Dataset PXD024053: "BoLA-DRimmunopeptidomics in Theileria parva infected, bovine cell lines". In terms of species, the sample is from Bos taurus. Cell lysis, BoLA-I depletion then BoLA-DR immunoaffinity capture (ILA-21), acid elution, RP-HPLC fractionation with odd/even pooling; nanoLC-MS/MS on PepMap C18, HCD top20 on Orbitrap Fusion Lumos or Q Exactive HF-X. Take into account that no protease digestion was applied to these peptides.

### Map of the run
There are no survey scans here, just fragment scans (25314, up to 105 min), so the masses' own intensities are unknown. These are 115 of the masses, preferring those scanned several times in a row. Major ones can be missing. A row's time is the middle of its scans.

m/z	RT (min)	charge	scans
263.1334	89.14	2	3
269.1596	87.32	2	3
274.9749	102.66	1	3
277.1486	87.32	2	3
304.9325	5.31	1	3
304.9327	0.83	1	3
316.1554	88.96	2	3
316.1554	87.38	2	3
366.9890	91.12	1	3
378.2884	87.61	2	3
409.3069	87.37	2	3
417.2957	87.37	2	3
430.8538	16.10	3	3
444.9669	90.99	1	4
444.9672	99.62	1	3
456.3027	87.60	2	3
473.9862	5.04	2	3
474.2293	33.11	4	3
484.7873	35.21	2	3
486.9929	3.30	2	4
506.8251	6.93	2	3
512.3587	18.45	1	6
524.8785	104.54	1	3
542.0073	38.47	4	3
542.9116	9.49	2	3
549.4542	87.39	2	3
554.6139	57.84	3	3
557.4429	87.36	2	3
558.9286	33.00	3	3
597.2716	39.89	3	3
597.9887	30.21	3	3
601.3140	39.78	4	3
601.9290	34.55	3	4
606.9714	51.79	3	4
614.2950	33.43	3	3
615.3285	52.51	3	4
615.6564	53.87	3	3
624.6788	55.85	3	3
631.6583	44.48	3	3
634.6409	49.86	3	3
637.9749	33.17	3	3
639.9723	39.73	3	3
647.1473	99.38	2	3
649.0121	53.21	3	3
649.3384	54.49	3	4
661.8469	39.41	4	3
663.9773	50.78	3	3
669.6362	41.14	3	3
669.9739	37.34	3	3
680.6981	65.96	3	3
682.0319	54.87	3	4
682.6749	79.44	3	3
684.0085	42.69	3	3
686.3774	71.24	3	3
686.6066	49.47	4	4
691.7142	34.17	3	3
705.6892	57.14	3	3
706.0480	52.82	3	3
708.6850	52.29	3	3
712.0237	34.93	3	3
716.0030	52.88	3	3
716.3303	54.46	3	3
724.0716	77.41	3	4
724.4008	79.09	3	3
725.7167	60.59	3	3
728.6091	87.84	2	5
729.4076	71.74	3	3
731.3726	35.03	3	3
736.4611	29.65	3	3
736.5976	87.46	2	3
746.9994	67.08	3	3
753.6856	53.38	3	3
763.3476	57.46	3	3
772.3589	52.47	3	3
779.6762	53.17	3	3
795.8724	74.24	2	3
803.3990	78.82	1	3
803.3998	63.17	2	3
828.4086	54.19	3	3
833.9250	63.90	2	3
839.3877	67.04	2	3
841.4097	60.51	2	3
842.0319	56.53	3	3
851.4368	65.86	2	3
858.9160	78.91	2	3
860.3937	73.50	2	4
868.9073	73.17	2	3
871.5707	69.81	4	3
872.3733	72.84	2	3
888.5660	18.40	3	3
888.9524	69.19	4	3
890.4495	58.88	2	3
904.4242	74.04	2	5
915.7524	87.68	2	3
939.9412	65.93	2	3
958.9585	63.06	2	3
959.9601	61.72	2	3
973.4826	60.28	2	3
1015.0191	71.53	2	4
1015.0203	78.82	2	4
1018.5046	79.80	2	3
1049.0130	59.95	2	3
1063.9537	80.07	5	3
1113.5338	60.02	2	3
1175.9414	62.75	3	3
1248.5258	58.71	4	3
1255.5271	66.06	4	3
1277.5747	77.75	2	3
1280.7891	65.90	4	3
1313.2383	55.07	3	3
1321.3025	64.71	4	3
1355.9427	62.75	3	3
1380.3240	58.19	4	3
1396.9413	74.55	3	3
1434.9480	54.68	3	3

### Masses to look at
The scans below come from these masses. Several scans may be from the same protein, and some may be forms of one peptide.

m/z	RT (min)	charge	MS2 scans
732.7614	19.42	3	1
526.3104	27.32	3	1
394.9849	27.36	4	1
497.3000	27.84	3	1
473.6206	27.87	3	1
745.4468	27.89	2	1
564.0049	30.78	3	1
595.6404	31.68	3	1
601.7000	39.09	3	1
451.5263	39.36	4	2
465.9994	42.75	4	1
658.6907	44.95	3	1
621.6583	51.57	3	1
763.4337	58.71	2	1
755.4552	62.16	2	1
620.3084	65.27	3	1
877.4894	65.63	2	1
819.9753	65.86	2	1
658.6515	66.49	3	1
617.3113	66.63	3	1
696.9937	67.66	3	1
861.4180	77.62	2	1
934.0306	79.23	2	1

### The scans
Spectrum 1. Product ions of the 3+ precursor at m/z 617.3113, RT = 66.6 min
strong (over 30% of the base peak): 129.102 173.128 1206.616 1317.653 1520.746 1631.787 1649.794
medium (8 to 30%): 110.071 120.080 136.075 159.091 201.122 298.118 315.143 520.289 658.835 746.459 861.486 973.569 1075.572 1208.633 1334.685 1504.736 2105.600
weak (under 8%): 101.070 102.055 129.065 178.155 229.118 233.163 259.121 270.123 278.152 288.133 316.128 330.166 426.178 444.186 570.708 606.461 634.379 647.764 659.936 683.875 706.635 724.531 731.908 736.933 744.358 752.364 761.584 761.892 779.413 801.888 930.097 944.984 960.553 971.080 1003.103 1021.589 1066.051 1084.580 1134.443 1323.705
Peak annotations: 278.152 is y2; 520.289 is y4; 746.459 is y6; 861.486 is y7; 960.553 is y8; 1075.572 is y9; 1206.616 is y10; 1334.685 is y11; 1520.746 is y12; 1649.794 is y13; 201.122 is b2; 330.166 is b3; 129.102 is y1-H2O; 1317.653 is y11-NH3; 658.835 is y11-H2O²⁺; 752.364 is y12-NH3²⁺; 1631.787 is y13-H2O; 173.128 is a2; 229.118 is DL internal; 288.133 is EW-CO internal; 298.118 is EW-H2O internal; 315.143 is WQ internal; 316.128 is EW internal; 426.178 is EWQ-H2O internal; 444.186 is EWQ internal; 101.070 is imm. Q; 102.055 is imm. E; 159.091 is imm. W
Sequence: SLEWQMDVDLLNKMK [99%]

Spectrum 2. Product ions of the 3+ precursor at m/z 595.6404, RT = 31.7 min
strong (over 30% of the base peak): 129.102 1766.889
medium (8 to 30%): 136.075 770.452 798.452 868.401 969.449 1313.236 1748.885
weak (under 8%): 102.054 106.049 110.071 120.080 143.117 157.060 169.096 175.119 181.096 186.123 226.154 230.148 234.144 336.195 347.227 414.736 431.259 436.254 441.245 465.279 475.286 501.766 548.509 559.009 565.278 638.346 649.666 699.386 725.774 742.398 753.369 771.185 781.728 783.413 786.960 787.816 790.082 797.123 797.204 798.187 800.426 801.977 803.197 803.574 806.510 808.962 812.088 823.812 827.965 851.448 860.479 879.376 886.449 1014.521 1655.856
Peak annotations: 234.144 is y2; 347.227 is y3; 475.286 is y4; 638.346 is y5; 753.369 is y6; 868.401 is y7; 969.449 is y8; 1655.856 is y14; 129.102 is y1-H2O; 169.096 is b3-H2O²⁺; 465.279 is b4-H2O; 798.452 is b7-H2O; 1014.521 is b9-H2O; 565.278 is b10-H2O²⁺; 102.054 is a1; 136.075 is imm. Y
Sequence: EPKKYAVTDDYQLSK [99%]

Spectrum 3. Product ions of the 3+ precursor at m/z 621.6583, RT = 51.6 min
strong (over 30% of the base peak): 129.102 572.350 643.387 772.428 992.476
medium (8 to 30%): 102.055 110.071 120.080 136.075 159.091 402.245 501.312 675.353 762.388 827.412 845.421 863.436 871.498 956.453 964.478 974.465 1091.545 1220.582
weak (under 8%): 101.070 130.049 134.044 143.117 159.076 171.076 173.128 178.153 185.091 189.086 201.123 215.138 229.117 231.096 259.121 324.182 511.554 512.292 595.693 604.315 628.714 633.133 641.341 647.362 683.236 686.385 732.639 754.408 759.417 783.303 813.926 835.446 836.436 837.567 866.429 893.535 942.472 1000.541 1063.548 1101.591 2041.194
Peak annotations: 402.245 is y3; 501.312 is y4; 572.350 is y5; 643.387 is y6; 772.428 is y7; 871.498 is y8; 1000.541 is y9; 1101.591 is y10; 512.292 is b4; 675.353 is b5; 762.388 is b6; 863.436 is b7; 992.476 is b8; 1091.545 is b9; 1220.582 is b10; 845.421 is b7-H2O; 974.465 is b8-H2O; 647.362 is a5; 964.478 is a8; 1063.548 is a9; 171.076 is ST-H2O internal; 189.086 is ST internal; 201.123 is EV-CO internal; 229.117 is EV internal; 231.096 is TE internal; 101.070 is imm. Q; 102.055 is imm. E; 136.075 is imm. Y
Sequence: IRQNYSTEVEAAVNRL [90%]

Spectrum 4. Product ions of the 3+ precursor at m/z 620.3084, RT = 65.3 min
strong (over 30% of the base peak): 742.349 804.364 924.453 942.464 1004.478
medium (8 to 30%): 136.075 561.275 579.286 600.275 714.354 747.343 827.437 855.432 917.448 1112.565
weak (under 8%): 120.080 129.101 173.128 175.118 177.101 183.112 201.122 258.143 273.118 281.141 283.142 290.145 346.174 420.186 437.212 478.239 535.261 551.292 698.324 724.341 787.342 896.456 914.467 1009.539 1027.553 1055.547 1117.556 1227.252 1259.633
Peak annotations: 175.118 is y1; 290.145 is y2; 437.212 is y3; 600.275 is y4; 747.343 is y5; 804.364 is y6; 917.448 is y7; 1004.478 is y8; 1117.556 is y9; 478.239 is b4; 579.286 is b5; 742.349 is b6; 855.432 is b7; 942.464 is b8; 1055.547 is b9; 1112.565 is b10; 1259.633 is b11; 273.118 is y2-NH3; 420.186 is y3-NH3; 787.342 is y6-NH3; 561.275 is b5-H2O; 281.141 is b5-H2O²⁺; 724.341 is b6-H2O; 924.453 is b8-H2O; 551.292 is a5; 714.354 is a6; 827.437 is a7; 914.467 is a8; 1027.553 is a9; 173.128 is LS-CO internal; 183.112 is LS-H2O internal; 201.122 is LS internal; 258.143 is SLG internal; 120.080 is imm. F; 136.075 is imm. Y
Sequence: RASYTYLSLGFYFDR [99%]

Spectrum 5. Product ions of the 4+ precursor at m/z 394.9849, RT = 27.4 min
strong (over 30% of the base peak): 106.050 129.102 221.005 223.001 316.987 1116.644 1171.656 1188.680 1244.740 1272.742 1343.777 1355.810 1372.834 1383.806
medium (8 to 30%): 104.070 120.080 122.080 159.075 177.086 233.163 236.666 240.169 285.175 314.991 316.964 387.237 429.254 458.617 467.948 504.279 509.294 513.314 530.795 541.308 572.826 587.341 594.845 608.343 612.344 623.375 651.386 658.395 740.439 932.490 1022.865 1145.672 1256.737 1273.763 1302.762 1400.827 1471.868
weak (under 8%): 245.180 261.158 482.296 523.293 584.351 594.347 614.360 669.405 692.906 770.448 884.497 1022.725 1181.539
Peak annotations: 106.050 is y1; 177.086 is y2; 129.102 is b2²⁺; 1188.680 is b10; 594.845 is b10²⁺; 651.386 is b11²⁺; 1400.827 is b12; 1471.868 is b13; 159.075 is y2-H2O; 584.351 is y6-H2O; 240.169 is b2-NH3; 387.237 is b3-NH3; 614.360 is b5-NH3; 1171.656 is b10-NH3; 1383.806 is b12-NH3; 1372.834 is a12; 120.080 is imm. F
Sequence: KKFLNTKDGRLVAS [99%]

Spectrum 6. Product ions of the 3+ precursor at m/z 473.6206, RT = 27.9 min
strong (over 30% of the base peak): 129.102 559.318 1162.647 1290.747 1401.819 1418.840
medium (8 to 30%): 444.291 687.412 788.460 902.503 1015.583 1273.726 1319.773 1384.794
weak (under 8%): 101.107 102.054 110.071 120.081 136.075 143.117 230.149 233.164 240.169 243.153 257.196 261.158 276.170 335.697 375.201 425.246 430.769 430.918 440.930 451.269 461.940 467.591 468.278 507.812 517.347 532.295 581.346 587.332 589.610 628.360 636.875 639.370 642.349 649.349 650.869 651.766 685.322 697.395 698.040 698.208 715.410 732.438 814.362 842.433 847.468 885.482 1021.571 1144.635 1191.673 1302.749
Peak annotations: 444.291 is y4; 559.318 is y5; 687.412 is y6; 788.460 is y7; 902.503 is y8; 1015.583 is y9; 1162.647 is y10; 1290.747 is y11; 430.918 is y11³⁺; 257.196 is b2; 129.102 is b2²⁺; 517.347 is b4; 732.438 is b6; 430.769 is b7²⁺; 335.697 is y6-NH3²⁺; 885.482 is y8-NH3; 1144.635 is y10-H2O; 1273.726 is y11-NH3; 636.875 is y11-H2O²⁺; 240.169 is b2-NH3; 715.410 is b6-NH3; 101.107 is a1; 1418.840 is precursor; 230.149 is TK internal; 233.164 is FL-CO internal; 261.158 is FL internal; 276.170 is KF internal; 375.201 is FLN internal; 120.081 is imm. F
Sequence: KKFLNTKDGRLV [99%]

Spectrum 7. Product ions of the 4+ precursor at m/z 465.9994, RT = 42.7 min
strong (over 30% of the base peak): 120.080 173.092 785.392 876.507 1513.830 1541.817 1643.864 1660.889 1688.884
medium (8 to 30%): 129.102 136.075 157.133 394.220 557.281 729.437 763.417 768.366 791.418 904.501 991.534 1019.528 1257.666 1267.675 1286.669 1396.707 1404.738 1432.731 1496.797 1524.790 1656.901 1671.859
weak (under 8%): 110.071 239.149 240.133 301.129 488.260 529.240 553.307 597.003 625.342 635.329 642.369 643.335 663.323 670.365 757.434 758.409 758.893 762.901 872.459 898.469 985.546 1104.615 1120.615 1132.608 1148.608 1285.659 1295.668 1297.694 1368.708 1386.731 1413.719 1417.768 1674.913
Peak annotations: 173.092 is y2; 394.220 is b3; 557.281 is b4; 670.365 is b5; 785.392 is b6; 898.469 is b7; 1297.694 is b10; 1541.817 is b12; 1688.884 is b13; 239.149 is b2-H2O; 240.133 is b2-NH3; 120.080 is b2-H2O²⁺; 768.366 is b6-NH3; 1524.790 is b12-NH3; 762.901 is b12-NH3²⁺; 1671.859 is b13-NH3; 642.369 is a5; 1513.830 is a12; 1660.889 is a13; 529.240 is HYID internal; 110.071 is imm. H; 136.075 is imm. Y
Sequence: KQHYIDLKDRPFFPG [99%]

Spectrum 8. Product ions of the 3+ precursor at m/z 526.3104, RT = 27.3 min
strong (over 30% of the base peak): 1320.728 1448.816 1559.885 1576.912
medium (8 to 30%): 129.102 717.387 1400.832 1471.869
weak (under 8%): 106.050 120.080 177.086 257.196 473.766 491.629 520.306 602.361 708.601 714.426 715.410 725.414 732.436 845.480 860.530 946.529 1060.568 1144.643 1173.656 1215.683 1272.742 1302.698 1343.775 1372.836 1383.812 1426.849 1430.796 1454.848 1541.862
Same neutral mass as scan 5, in a different charge state and at about the same time. The peaks in common include scan 5's b2²⁺, b12, b13, y1 and y2.
Peak annotations: 106.050 is y1; 177.086 is y2; 602.361 is y6; 717.387 is y7; 845.480 is y8; 946.529 is y9; 473.766 is y9²⁺; 1060.568 is y10; 1173.656 is y11; 1320.728 is y12; 1448.816 is y13; 257.196 is b2; 129.102 is b2²⁺; 732.436 is b6; 860.530 is b7; 1400.832 is b12; 1471.869 is b13; 1430.796 is y13-H2O; 714.426 is b6-H2O; 715.410 is b6-NH3; 1383.812 is b12-NH3; 1454.848 is b13-NH3; 1372.836 is a12; 520.306 is precursor-H2O³⁺; 1576.912 is precursor; 120.080 is imm. F
Sequence: KKFLNTKDGRLVAS [99%]

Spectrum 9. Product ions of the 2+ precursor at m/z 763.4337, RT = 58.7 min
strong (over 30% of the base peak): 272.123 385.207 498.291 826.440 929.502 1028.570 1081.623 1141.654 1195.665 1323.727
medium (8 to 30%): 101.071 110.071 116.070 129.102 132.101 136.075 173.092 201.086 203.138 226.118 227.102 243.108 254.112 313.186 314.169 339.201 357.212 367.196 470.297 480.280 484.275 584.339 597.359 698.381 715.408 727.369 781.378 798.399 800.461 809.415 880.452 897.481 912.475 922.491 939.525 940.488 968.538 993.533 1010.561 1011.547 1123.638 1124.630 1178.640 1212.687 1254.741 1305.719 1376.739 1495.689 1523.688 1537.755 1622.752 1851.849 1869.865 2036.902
Peak annotations: 132.101 is y1; 203.138 is y2; 800.461 is y7; 929.502 is y8; 1028.570 is y9; 1141.654 is y10; 1254.741 is y11; 201.086 is b2; 272.123 is b3; 385.207 is b4; 498.291 is b5; 597.359 is b6; 968.538 is b9; 1081.623 is b10; 1195.665 is b11; 1323.727 is b12; 313.186 is y3-H2O; 314.169 is y3-NH3; 912.475 is y8-NH3; 1010.561 is y9-H2O; 1011.547 is y9-NH3; 1123.638 is y10-H2O; 1124.630 is y10-NH3; 254.112 is b3-H2O; 367.196 is b4-H2O; 480.280 is b5-H2O; 1178.640 is b11-NH3; 1305.719 is b12-H2O; 1376.739 is b13-H2O; 173.092 is a2; 357.212 is a4; 470.297 is a5; 243.108 is NQ internal; 101.071 is imm. Q
Sequence: EAALLVEKNLNQAL [99%]

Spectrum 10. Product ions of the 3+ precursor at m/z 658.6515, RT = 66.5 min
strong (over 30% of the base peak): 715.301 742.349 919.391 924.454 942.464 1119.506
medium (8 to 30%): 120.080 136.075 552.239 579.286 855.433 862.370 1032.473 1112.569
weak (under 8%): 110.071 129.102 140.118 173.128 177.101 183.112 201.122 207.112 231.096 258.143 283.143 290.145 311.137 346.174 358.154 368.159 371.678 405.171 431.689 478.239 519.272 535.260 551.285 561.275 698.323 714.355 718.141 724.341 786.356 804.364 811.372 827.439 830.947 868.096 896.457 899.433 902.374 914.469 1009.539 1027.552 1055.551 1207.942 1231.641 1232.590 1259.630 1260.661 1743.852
Against scan 4, this peptide measures about 115.03 Da heavier. Recurring here: scan 4's b4, b5, b6, b7, b8, b9, b10 and b11. Shifted by that mass: scan 4's y1 to 290.145 (y2 here), y2 to 405.171 (y3 here), y3 to 552.239 (y4 here), y4 to 715.301 (y5 here), y5 to 862.370 (y6 here).
Peak annotations: 290.145 is y2; 405.171 is y3; 552.239 is y4; 715.301 is y5; 358.154 is y5²⁺; 862.370 is y6; 431.689 is y6²⁺; 919.391 is y7; 1032.473 is y8; 1119.506 is y9; 1232.590 is y10; 698.323 is y11²⁺; 478.239 is b4; 579.286 is b5; 742.349 is b6; 371.678 is b6²⁺; 855.433 is b7; 942.464 is b8; 1055.551 is b9; 1112.569 is b10; 1259.630 is b11; 561.275 is b5-H2O; 724.341 is b6-H2O; 924.454 is b8-H2O; 519.272 is b9-H2O²⁺; 714.355 is a6; 827.439 is a7; 914.469 is a8; 1027.552 is a9; 1231.641 is a11; 173.128 is LS-CO internal; 183.112 is LS-H2O internal; 201.122 is LS internal; 258.143 is SLG internal; 283.143 is FY-CO internal; 311.137 is FY internal; 368.159 is GFY internal; 120.080 is imm. F; 136.075 is imm. Y
Sequence: RASYTYLSLGFYFDRD [99%]

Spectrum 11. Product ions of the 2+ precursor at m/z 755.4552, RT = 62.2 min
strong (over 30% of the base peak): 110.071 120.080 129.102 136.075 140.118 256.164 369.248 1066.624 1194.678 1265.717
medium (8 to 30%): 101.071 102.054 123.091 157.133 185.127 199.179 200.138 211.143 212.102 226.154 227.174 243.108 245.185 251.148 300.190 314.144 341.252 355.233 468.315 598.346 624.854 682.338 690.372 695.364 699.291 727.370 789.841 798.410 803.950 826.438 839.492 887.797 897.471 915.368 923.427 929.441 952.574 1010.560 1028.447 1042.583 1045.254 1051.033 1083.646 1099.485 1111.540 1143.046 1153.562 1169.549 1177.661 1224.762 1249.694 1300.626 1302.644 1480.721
Peak annotations: 245.185 is y2; 1042.583 is y9; 256.164 is b3; 369.248 is b4; 468.315 is b5; 839.492 is b8; 952.574 is b9; 1066.624 is b10; 1194.678 is b11; 1265.717 is b12; 227.174 is y2-H2O; 1177.661 is b11-NH3; 624.854 is b12-NH3²⁺; 341.252 is a4; 314.144 is NQA internal; 101.071 is imm. Q; 102.054 is imm. E
Sequence: AALLVEKNLNQALL [99%]

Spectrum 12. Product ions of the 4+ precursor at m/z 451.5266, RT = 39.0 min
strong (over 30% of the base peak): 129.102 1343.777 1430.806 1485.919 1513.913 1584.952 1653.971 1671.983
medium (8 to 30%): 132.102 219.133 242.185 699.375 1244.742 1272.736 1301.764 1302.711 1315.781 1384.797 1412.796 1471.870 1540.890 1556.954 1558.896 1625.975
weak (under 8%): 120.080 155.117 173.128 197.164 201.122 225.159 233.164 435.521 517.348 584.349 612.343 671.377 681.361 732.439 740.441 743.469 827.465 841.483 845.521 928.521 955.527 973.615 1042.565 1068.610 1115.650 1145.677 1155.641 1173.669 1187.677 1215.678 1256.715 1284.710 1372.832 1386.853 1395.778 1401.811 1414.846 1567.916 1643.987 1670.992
Peak annotations: 132.102 is y1; 219.133 is y2; 242.185 is b2; 517.348 is b4; 845.521 is b7; 973.615 is b8; 1301.764 is b11; 1414.846 is b12; 1513.913 is b13; 1584.952 is b14; 1671.983 is b15; 201.122 is y2-H2O; 1155.641 is y11-H2O; 225.159 is b2-NH3; 1567.916 is b14-NH3; 1653.971 is b15-H2O; 1386.853 is a12; 1485.919 is a13; 1556.954 is a14; 1643.987 is a15; 120.080 is imm. F
Sequence: LKKFLNTKDGRLVASL [99%]

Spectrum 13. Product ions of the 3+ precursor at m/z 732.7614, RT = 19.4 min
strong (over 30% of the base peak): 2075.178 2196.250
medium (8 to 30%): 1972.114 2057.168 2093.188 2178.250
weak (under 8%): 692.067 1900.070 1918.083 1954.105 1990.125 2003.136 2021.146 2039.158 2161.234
Peak annotations: none made
Sequence: no reliable match

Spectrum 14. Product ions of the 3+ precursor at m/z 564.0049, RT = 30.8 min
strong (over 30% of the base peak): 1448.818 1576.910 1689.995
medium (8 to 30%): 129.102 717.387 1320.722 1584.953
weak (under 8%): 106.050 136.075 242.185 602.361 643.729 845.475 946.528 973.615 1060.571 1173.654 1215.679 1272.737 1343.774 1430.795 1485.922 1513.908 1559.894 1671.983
Compared with scan 5, the neutral mass is about 113.08 Da heavier. Shared peaks include that scan's y1. Moved by the same mass: that scan's b12 to 1513.908 (b13 here), b13 to 1584.953 (b14 here).
Peak annotations: 106.050 is y1; 602.361 is y6; 717.387 is y7; 845.475 is y8; 946.528 is y9; 1060.571 is y10; 1173.654 is y11; 1320.722 is y12; 1448.818 is y13; 1576.910 is y14; 242.185 is b2; 973.615 is b8; 1513.908 is b13; 1584.953 is b14; 1430.795 is y13-H2O; 1559.894 is y14-NH3; 1485.922 is a13; 1689.995 is precursor
Sequence: LKKFLNTKDGRLVAS [99%]

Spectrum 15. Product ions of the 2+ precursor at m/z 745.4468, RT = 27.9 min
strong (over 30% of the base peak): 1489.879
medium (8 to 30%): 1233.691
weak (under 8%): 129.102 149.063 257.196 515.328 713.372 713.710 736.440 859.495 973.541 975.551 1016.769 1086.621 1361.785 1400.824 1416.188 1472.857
Compared with scan 6, this peptide measures about 71.04 Da heavier. Recurring here: scan 6's b2. Shifted by that mass: scan 6's y4 to 515.328 (y5 here), y7 to 859.495 (y8 here), y8 to 973.541 (y9 here), y9 to 1086.621 (y10 here), y10 to 1233.691 (y11 here).
Peak annotations: 515.328 is y5; 859.495 is y8; 973.541 is y9; 1086.621 is y10; 1233.691 is y11; 1361.785 is y12; 257.196 is b2; 975.551 is b8; 1400.824 is b12; 736.440 is precursor-H2O²⁺; 1489.879 is precursor
Sequence: KKFLNTKDGRLVA [99%]

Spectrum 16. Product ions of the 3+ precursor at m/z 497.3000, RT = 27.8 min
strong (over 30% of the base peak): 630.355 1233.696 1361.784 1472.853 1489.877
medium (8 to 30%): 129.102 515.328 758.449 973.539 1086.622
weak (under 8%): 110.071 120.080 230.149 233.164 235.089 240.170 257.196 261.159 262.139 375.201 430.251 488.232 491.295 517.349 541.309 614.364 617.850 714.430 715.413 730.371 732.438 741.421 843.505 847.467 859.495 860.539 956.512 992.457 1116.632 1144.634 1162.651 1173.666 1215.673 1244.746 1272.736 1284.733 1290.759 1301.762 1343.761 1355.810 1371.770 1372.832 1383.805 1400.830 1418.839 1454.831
The same neutral mass as scan 15, at another charge and at about the same time. Recurring here: that scan's b2, b12, y5, y8, y9, y10, y11 and y12.
Peak annotations: 515.328 is y5; 630.355 is y6; 758.449 is y7; 859.495 is y8; 430.251 is y8²⁺; 973.539 is y9; 1086.622 is y10; 1233.696 is y11; 1361.784 is y12; 257.196 is b2; 129.102 is b2²⁺; 517.349 is b4; 732.438 is b6; 860.539 is b7; 1301.762 is b11; 1400.830 is b12; 741.421 is y7-NH3; 956.512 is y9-NH3; 1215.673 is y11-H2O; 240.170 is b2-NH3; 614.364 is b5-NH3; 714.430 is b6-H2O; 715.413 is b6-NH3; 843.505 is b7-NH3; 1284.733 is b11-NH3; 1383.805 is b12-NH3; 1372.832 is a12; 491.295 is precursor-H2O³⁺; 1489.877 is precursor; 230.149 is TK internal; 233.164 is FL-CO internal; 261.159 is FL internal; 375.201 is FLN internal; 120.080 is imm. F
Sequence: KKFLNTKDGRLVA [99%]

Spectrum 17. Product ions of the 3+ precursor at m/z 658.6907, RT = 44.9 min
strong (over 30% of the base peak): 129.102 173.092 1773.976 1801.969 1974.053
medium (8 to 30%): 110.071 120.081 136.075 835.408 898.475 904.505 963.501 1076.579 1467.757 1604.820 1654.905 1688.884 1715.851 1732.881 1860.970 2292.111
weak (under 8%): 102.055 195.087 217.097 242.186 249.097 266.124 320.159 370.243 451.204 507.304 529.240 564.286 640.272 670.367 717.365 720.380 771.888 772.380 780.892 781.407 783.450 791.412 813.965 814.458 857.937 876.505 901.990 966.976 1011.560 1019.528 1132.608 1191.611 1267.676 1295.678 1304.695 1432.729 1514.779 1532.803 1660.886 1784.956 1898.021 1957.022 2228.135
Compared with scan 7, this peptide measures about 113.08 Da heavier. The peaks in common include that scan's y2. Shifted by that mass: scan 7's b3 to 507.304 (b4 here), b4 to 670.367 (b5 here), b5 to 783.450 (b6 here), b6 to 898.475 (b7 here), b7 to 1011.560 (b8 here).
Peak annotations: 173.092 is y2; 320.159 is y3; 720.380 is y6; 835.408 is y7; 963.501 is y8; 1076.579 is y9; 1191.611 is y10; 1304.695 is y11; 1467.757 is y12; 1604.820 is y13; 1732.881 is y14; 1860.970 is y15; 242.186 is b2; 370.243 is b3; 507.304 is b4; 670.367 is b5; 783.450 is b6; 898.475 is b7; 1011.560 is b8; 1654.905 is b13; 1801.969 is b14; 1715.851 is y14-NH3; 857.937 is y14-H2O²⁺; 1784.956 is b14-NH3; 1773.976 is a14; 1974.053 is precursor; 266.124 is QH internal; 529.240 is HYID internal; 110.071 is imm. H; 120.081 is imm. F; 136.075 is imm. Y
Sequence: LKQHYIDLKDRPFFPG [99%]

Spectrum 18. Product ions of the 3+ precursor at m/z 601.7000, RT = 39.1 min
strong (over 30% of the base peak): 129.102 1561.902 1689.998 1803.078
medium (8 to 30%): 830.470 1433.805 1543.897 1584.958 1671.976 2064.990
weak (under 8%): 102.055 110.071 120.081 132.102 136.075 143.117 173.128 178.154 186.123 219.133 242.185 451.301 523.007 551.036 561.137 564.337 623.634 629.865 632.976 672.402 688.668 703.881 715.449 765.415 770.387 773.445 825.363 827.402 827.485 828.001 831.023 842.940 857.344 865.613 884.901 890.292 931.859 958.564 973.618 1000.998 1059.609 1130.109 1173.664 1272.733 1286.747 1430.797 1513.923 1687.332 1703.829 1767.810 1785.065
The same neutral mass as scan 12, at another charge and at about the same time. The peaks in common include that scan's b2, b8, b13, b14, b15, y1 and y2.
Peak annotations: 132.102 is y1; 219.133 is y2; 715.449 is y7; 830.470 is y8; 958.564 is y9; 1059.609 is y10; 1173.664 is y11; 1286.747 is y12; 1433.805 is y13; 1561.902 is y14; 1689.998 is y15; 242.185 is b2; 973.618 is b8; 1513.923 is b13; 1584.958 is b14; 1671.976 is b15; 1543.897 is y14-H2O; 564.337 is b10-H2O²⁺; 827.485 is b15-H2O²⁺; 1803.078 is precursor; 120.081 is imm. F
Sequence: LKKFLNTKDGRLVASL [99%]

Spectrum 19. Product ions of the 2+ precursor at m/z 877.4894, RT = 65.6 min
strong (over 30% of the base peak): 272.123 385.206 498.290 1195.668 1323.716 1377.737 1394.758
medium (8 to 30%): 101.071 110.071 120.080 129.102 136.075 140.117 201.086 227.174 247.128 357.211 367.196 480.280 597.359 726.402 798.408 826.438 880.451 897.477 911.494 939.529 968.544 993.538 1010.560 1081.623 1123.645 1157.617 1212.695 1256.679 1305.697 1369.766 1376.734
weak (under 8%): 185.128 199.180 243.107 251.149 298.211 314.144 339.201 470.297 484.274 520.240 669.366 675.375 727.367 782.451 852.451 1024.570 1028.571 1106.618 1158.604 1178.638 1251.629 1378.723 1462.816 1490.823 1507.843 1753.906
Compared with scan 9, this peptide measures about 228.11 Da heavier. Shared peaks include that scan's b3, b4, b5, b6, b9, b10, b11 and b12. Shifted by that mass: scan 9's y7 to 1028.571 (y9 here), y8 to 1157.617 (y10 here), y9 to 1256.679 (y11 here), y10 to 1369.766 (y12 here).
Peak annotations: 247.128 is y2; 1028.571 is y9; 1157.617 is y10; 1256.679 is y11; 1369.766 is y12; 201.086 is b2; 272.123 is b3; 385.206 is b4; 498.290 is b5; 597.359 is b6; 726.402 is b7; 968.544 is b9; 1081.623 is b10; 1195.668 is b11; 1323.716 is b12; 1394.758 is b13; 1507.843 is b14; 1010.560 is y9-H2O; 367.196 is b4-H2O; 480.280 is b5-H2O; 1178.638 is b11-NH3; 1377.737 is b13-NH3; 1490.823 is b14-NH3; 357.211 is a4; 470.297 is a5; 185.128 is AL internal; 199.180 is LL-CO internal; 227.174 is LL internal; 243.107 is NQ internal; 298.211 is ALL internal; 314.144 is NQA internal; 101.071 is imm. Q
Sequence: EAALLVEKNLNQALLD [99%]

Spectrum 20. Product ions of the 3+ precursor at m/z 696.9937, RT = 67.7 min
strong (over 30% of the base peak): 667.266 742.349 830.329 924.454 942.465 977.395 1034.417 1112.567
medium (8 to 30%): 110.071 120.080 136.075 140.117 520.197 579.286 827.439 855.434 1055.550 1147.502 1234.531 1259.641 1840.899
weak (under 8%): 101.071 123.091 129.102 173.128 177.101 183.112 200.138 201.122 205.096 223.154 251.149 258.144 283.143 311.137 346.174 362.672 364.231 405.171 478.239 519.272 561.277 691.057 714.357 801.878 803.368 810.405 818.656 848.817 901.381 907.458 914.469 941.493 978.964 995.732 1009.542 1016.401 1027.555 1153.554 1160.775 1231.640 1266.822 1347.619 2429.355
Compared with scan 10, the neutral mass is about 115.03 Da heavier. The peaks in common include that scan's b4, b5, b6, b7, b8, b9, b10 and b11. Moved by the same mass: scan 10's y2 to 405.171 (y3 here), y3 to 520.197 (y4 here), y4 to 667.266 (y5 here), y5 to 830.329 (y6 here), y6 to 977.395 (y7 here).
Peak annotations: 405.171 is y3; 520.197 is y4; 667.266 is y5; 830.329 is y6; 977.395 is y7; 1034.417 is y8; 1147.502 is y9; 1234.531 is y10; 1347.619 is y11; 478.239 is b4; 579.286 is b5; 742.349 is b6; 855.434 is b7; 942.465 is b8; 1055.550 is b9; 1112.567 is b10; 1259.641 is b11; 1840.899 is b15; 1016.401 is y8-H2O; 561.277 is b5-H2O; 362.672 is b6-H2O²⁺; 924.454 is b8-H2O; 519.272 is b9-H2O²⁺; 714.357 is a6; 827.439 is a7; 914.469 is a8; 1027.555 is a9; 1231.640 is a11; 173.128 is LS-CO internal; 177.101 is GF-CO internal; 183.112 is LS-H2O internal; 201.122 is LS internal; 205.096 is GF internal; 258.144 is SLG internal; 283.143 is FY-CO internal; 311.137 is FY internal; 120.080 is imm. F; 136.075 is imm. Y
Sequence: RASYTYLSLGFYFDRDD [99%]

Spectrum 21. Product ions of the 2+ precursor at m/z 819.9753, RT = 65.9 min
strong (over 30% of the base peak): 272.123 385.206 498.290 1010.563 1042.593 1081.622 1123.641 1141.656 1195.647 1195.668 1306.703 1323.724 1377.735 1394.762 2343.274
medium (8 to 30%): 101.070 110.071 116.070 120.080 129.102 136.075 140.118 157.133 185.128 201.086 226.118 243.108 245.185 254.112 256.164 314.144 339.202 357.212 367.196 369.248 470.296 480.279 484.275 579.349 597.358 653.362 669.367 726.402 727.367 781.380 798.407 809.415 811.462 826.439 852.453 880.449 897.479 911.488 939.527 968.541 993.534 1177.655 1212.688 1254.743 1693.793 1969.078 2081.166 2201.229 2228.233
Against scan 9, this peptide measures about 113.08 Da heavier. The peaks in common include that scan's b3, b4, b5, b6, b9, b10, b11 and b12. Moved by the same mass: scan 9's y1 to 245.185 (y2 here), y8 to 1042.593 (y9 here), y9 to 1141.656 (y10 here), y10 to 1254.743 (y11 here).
Peak annotations: 245.185 is y2; 1042.593 is y9; 1141.656 is y10; 1254.743 is y11; 201.086 is b2; 272.123 is b3; 385.206 is b4; 498.290 is b5; 597.358 is b6; 726.402 is b7; 968.541 is b9; 1081.622 is b10; 1195.668 is b11; 1323.724 is b12; 1394.762 is b13; 1123.641 is y10-H2O; 254.112 is b3-H2O; 367.196 is b4-H2O; 480.279 is b5-H2O; 579.349 is b6-H2O; 1177.655 is b11-H2O; 1306.703 is b12-NH3; 653.362 is b12-H2O²⁺; 1377.735 is b13-NH3; 357.212 is a4; 470.296 is a5; 811.462 is precursor-NH3²⁺; 157.133 is AL-CO internal; 185.128 is AL internal; 243.108 is NQ internal; 256.164 is AAL internal; 314.144 is NQA internal; 369.248 is AALL internal; 101.070 is imm. Q
Sequence: EAALLVEKNLNQALL [99%]

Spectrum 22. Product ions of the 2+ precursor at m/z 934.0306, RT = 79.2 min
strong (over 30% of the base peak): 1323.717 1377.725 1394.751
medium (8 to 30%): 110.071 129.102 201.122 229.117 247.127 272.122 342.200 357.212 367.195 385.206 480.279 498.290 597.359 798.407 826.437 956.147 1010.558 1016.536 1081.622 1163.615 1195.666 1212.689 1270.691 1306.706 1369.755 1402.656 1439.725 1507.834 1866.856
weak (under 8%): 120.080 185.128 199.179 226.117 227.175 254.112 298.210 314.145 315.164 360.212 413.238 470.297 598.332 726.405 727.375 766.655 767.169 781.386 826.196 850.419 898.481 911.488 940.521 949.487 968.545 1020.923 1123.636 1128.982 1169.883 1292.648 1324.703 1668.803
Against scan 19, this peptide measures about 113.08 Da heavier. Shared peaks include scan 19's b6, b7, b9, b10, b11, b12, b13 and b14. Moved by the same mass: that scan's y2 to 360.212 (y3 here), y10 to 1270.691 (y11 here), y11 to 1369.755 (y12 here).
Peak annotations: 247.127 is y2; 360.212 is y3; 1270.691 is y11; 1369.755 is y12; 272.122 is b3; 385.206 is b4; 498.290 is b5; 597.359 is b6; 726.405 is b7; 968.545 is b9; 1081.622 is b10; 1195.666 is b11; 598.332 is b11²⁺; 1323.717 is b12; 1394.751 is b13; 1507.834 is b14; 229.117 is y2-H2O; 342.200 is y3-H2O; 1123.636 is y10-H2O; 254.112 is b3-H2O; 367.195 is b4-H2O; 480.279 is b5-H2O; 1306.706 is b12-NH3; 1377.725 is b13-NH3; 357.212 is a4; 470.297 is a5; 185.128 is AL internal; 199.179 is LL-CO internal; 227.175 is LL internal; 298.210 is ALL internal; 314.145 is NQA internal; 413.238 is ALLD internal
Sequence: EAALLVEKNLNQALLDL [99%]
Another precursor seems to contribute: SLNIFETIVNNRVFSN (2+), giving 201.122 is b2; 315.164 is b3; 1163.615 is y10; 1292.648 is y11; 1439.725 is y12

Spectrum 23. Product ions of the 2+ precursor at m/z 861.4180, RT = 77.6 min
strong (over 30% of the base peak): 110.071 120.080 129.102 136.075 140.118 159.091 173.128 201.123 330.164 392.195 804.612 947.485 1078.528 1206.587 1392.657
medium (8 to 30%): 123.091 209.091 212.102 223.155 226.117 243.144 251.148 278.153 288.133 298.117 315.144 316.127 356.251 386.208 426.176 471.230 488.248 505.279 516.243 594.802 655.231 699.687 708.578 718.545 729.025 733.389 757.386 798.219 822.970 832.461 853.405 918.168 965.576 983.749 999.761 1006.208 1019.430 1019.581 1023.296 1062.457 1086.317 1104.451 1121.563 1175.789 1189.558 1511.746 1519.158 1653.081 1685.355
Relative to scan 1, this peptide measures about 128.09 Da lighter. Shared peaks include that scan's b2 and b3. Shifted by that mass: scan 1's y4 to 392.195 (y3 here), y7 to 733.389 (y6 here), y8 to 832.461 (y7 here), y9 to 947.485 (y8 here), y10 to 1078.528 (y9 here).
Peak annotations: 278.153 is y2; 392.195 is y3; 505.279 is y4; 733.389 is y6; 832.461 is y7; 947.485 is y8; 1078.528 is y9; 1206.587 is y10; 1392.657 is y11; 201.123 is b2; 330.164 is b3; 516.243 is b4; 488.248 is y4-NH3; 1189.558 is y10-NH3; 173.128 is a2; 243.144 is NK internal; 288.133 is EW-CO internal; 298.117 is EW-H2O internal; 315.144 is WQ internal; 316.127 is EW internal; 159.091 is imm. W
Sequence: SLEWQMDVDLLNKM [99%]

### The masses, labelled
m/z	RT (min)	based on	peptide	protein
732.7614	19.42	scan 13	not assigned	-
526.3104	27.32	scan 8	KKFLNTKDGRLVAS	CEP43
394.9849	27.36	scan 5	KKFLNTKDGRLVAS	CEP43
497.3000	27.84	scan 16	KKFLNTKDGRLVA	CEP43
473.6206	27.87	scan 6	KKFLNTKDGRLV	CEP43
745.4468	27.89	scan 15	KKFLNTKDGRLVA	CEP43
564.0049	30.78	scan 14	LKKFLNTKDGRLVAS	CEP43
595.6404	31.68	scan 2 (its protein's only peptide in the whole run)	EPKKYAVTDDYQLSK	MAPKAPK3 (rests on one peptide)
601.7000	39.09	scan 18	LKKFLNTKDGRLVASL	CEP43
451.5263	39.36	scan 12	LKKFLNTKDGRLVASL	CEP43
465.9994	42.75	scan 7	KQHYIDLKDRPFFPG	NME2
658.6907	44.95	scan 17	LKQHYIDLKDRPFFPG	NME2
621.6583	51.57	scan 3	IRQNYSTEVEAAVNRL	FTL
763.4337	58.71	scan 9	EAALLVEKNLNQAL	FTL
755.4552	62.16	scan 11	AALLVEKNLNQALL	FTL
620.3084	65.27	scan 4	RASYTYLSLGFYFDR	FTL
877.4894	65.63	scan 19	EAALLVEKNLNQALLD	FTL
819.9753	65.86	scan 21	EAALLVEKNLNQALL	FTL
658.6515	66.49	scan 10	RASYTYLSLGFYFDRD	FTL
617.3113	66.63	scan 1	SLEWQMDVDLLNKMK	PSMD6
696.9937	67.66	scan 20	RASYTYLSLGFYFDRDD	FTL
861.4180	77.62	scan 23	SLEWQMDVDLLNKM	PSMD6
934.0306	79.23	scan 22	EAALLVEKNLNQALLDL	FTL

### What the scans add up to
- Scans 1 and 23: 2 peptides of 26S proteasome non-ATPase regulatory subunit 6 (PSMD6, Q3T0B2). These scans cover residues 60-74 of its 389 residues.
- Scans 3, 4, 9, 10, 11, 19, 20, 21 and 22: 9 peptides of Ferritin light chain (FTL, O46415). These scans cover residues 5-20, 26-42 and 98-114 of its 175 residues.
- Scans 5, 6, 8, 12, 14, 15, 16 and 18: 5 peptides of Centrosomal protein 43 (CEP43, Q2YDD1). These scans cover residues 62-77 of its 399 residues.
- Scans 7 and 17: 2 peptides of Nucleoside diphosphate kinase B (NME2, Q3T0Q4). These scans cover residues 48-63 of its 152 residues.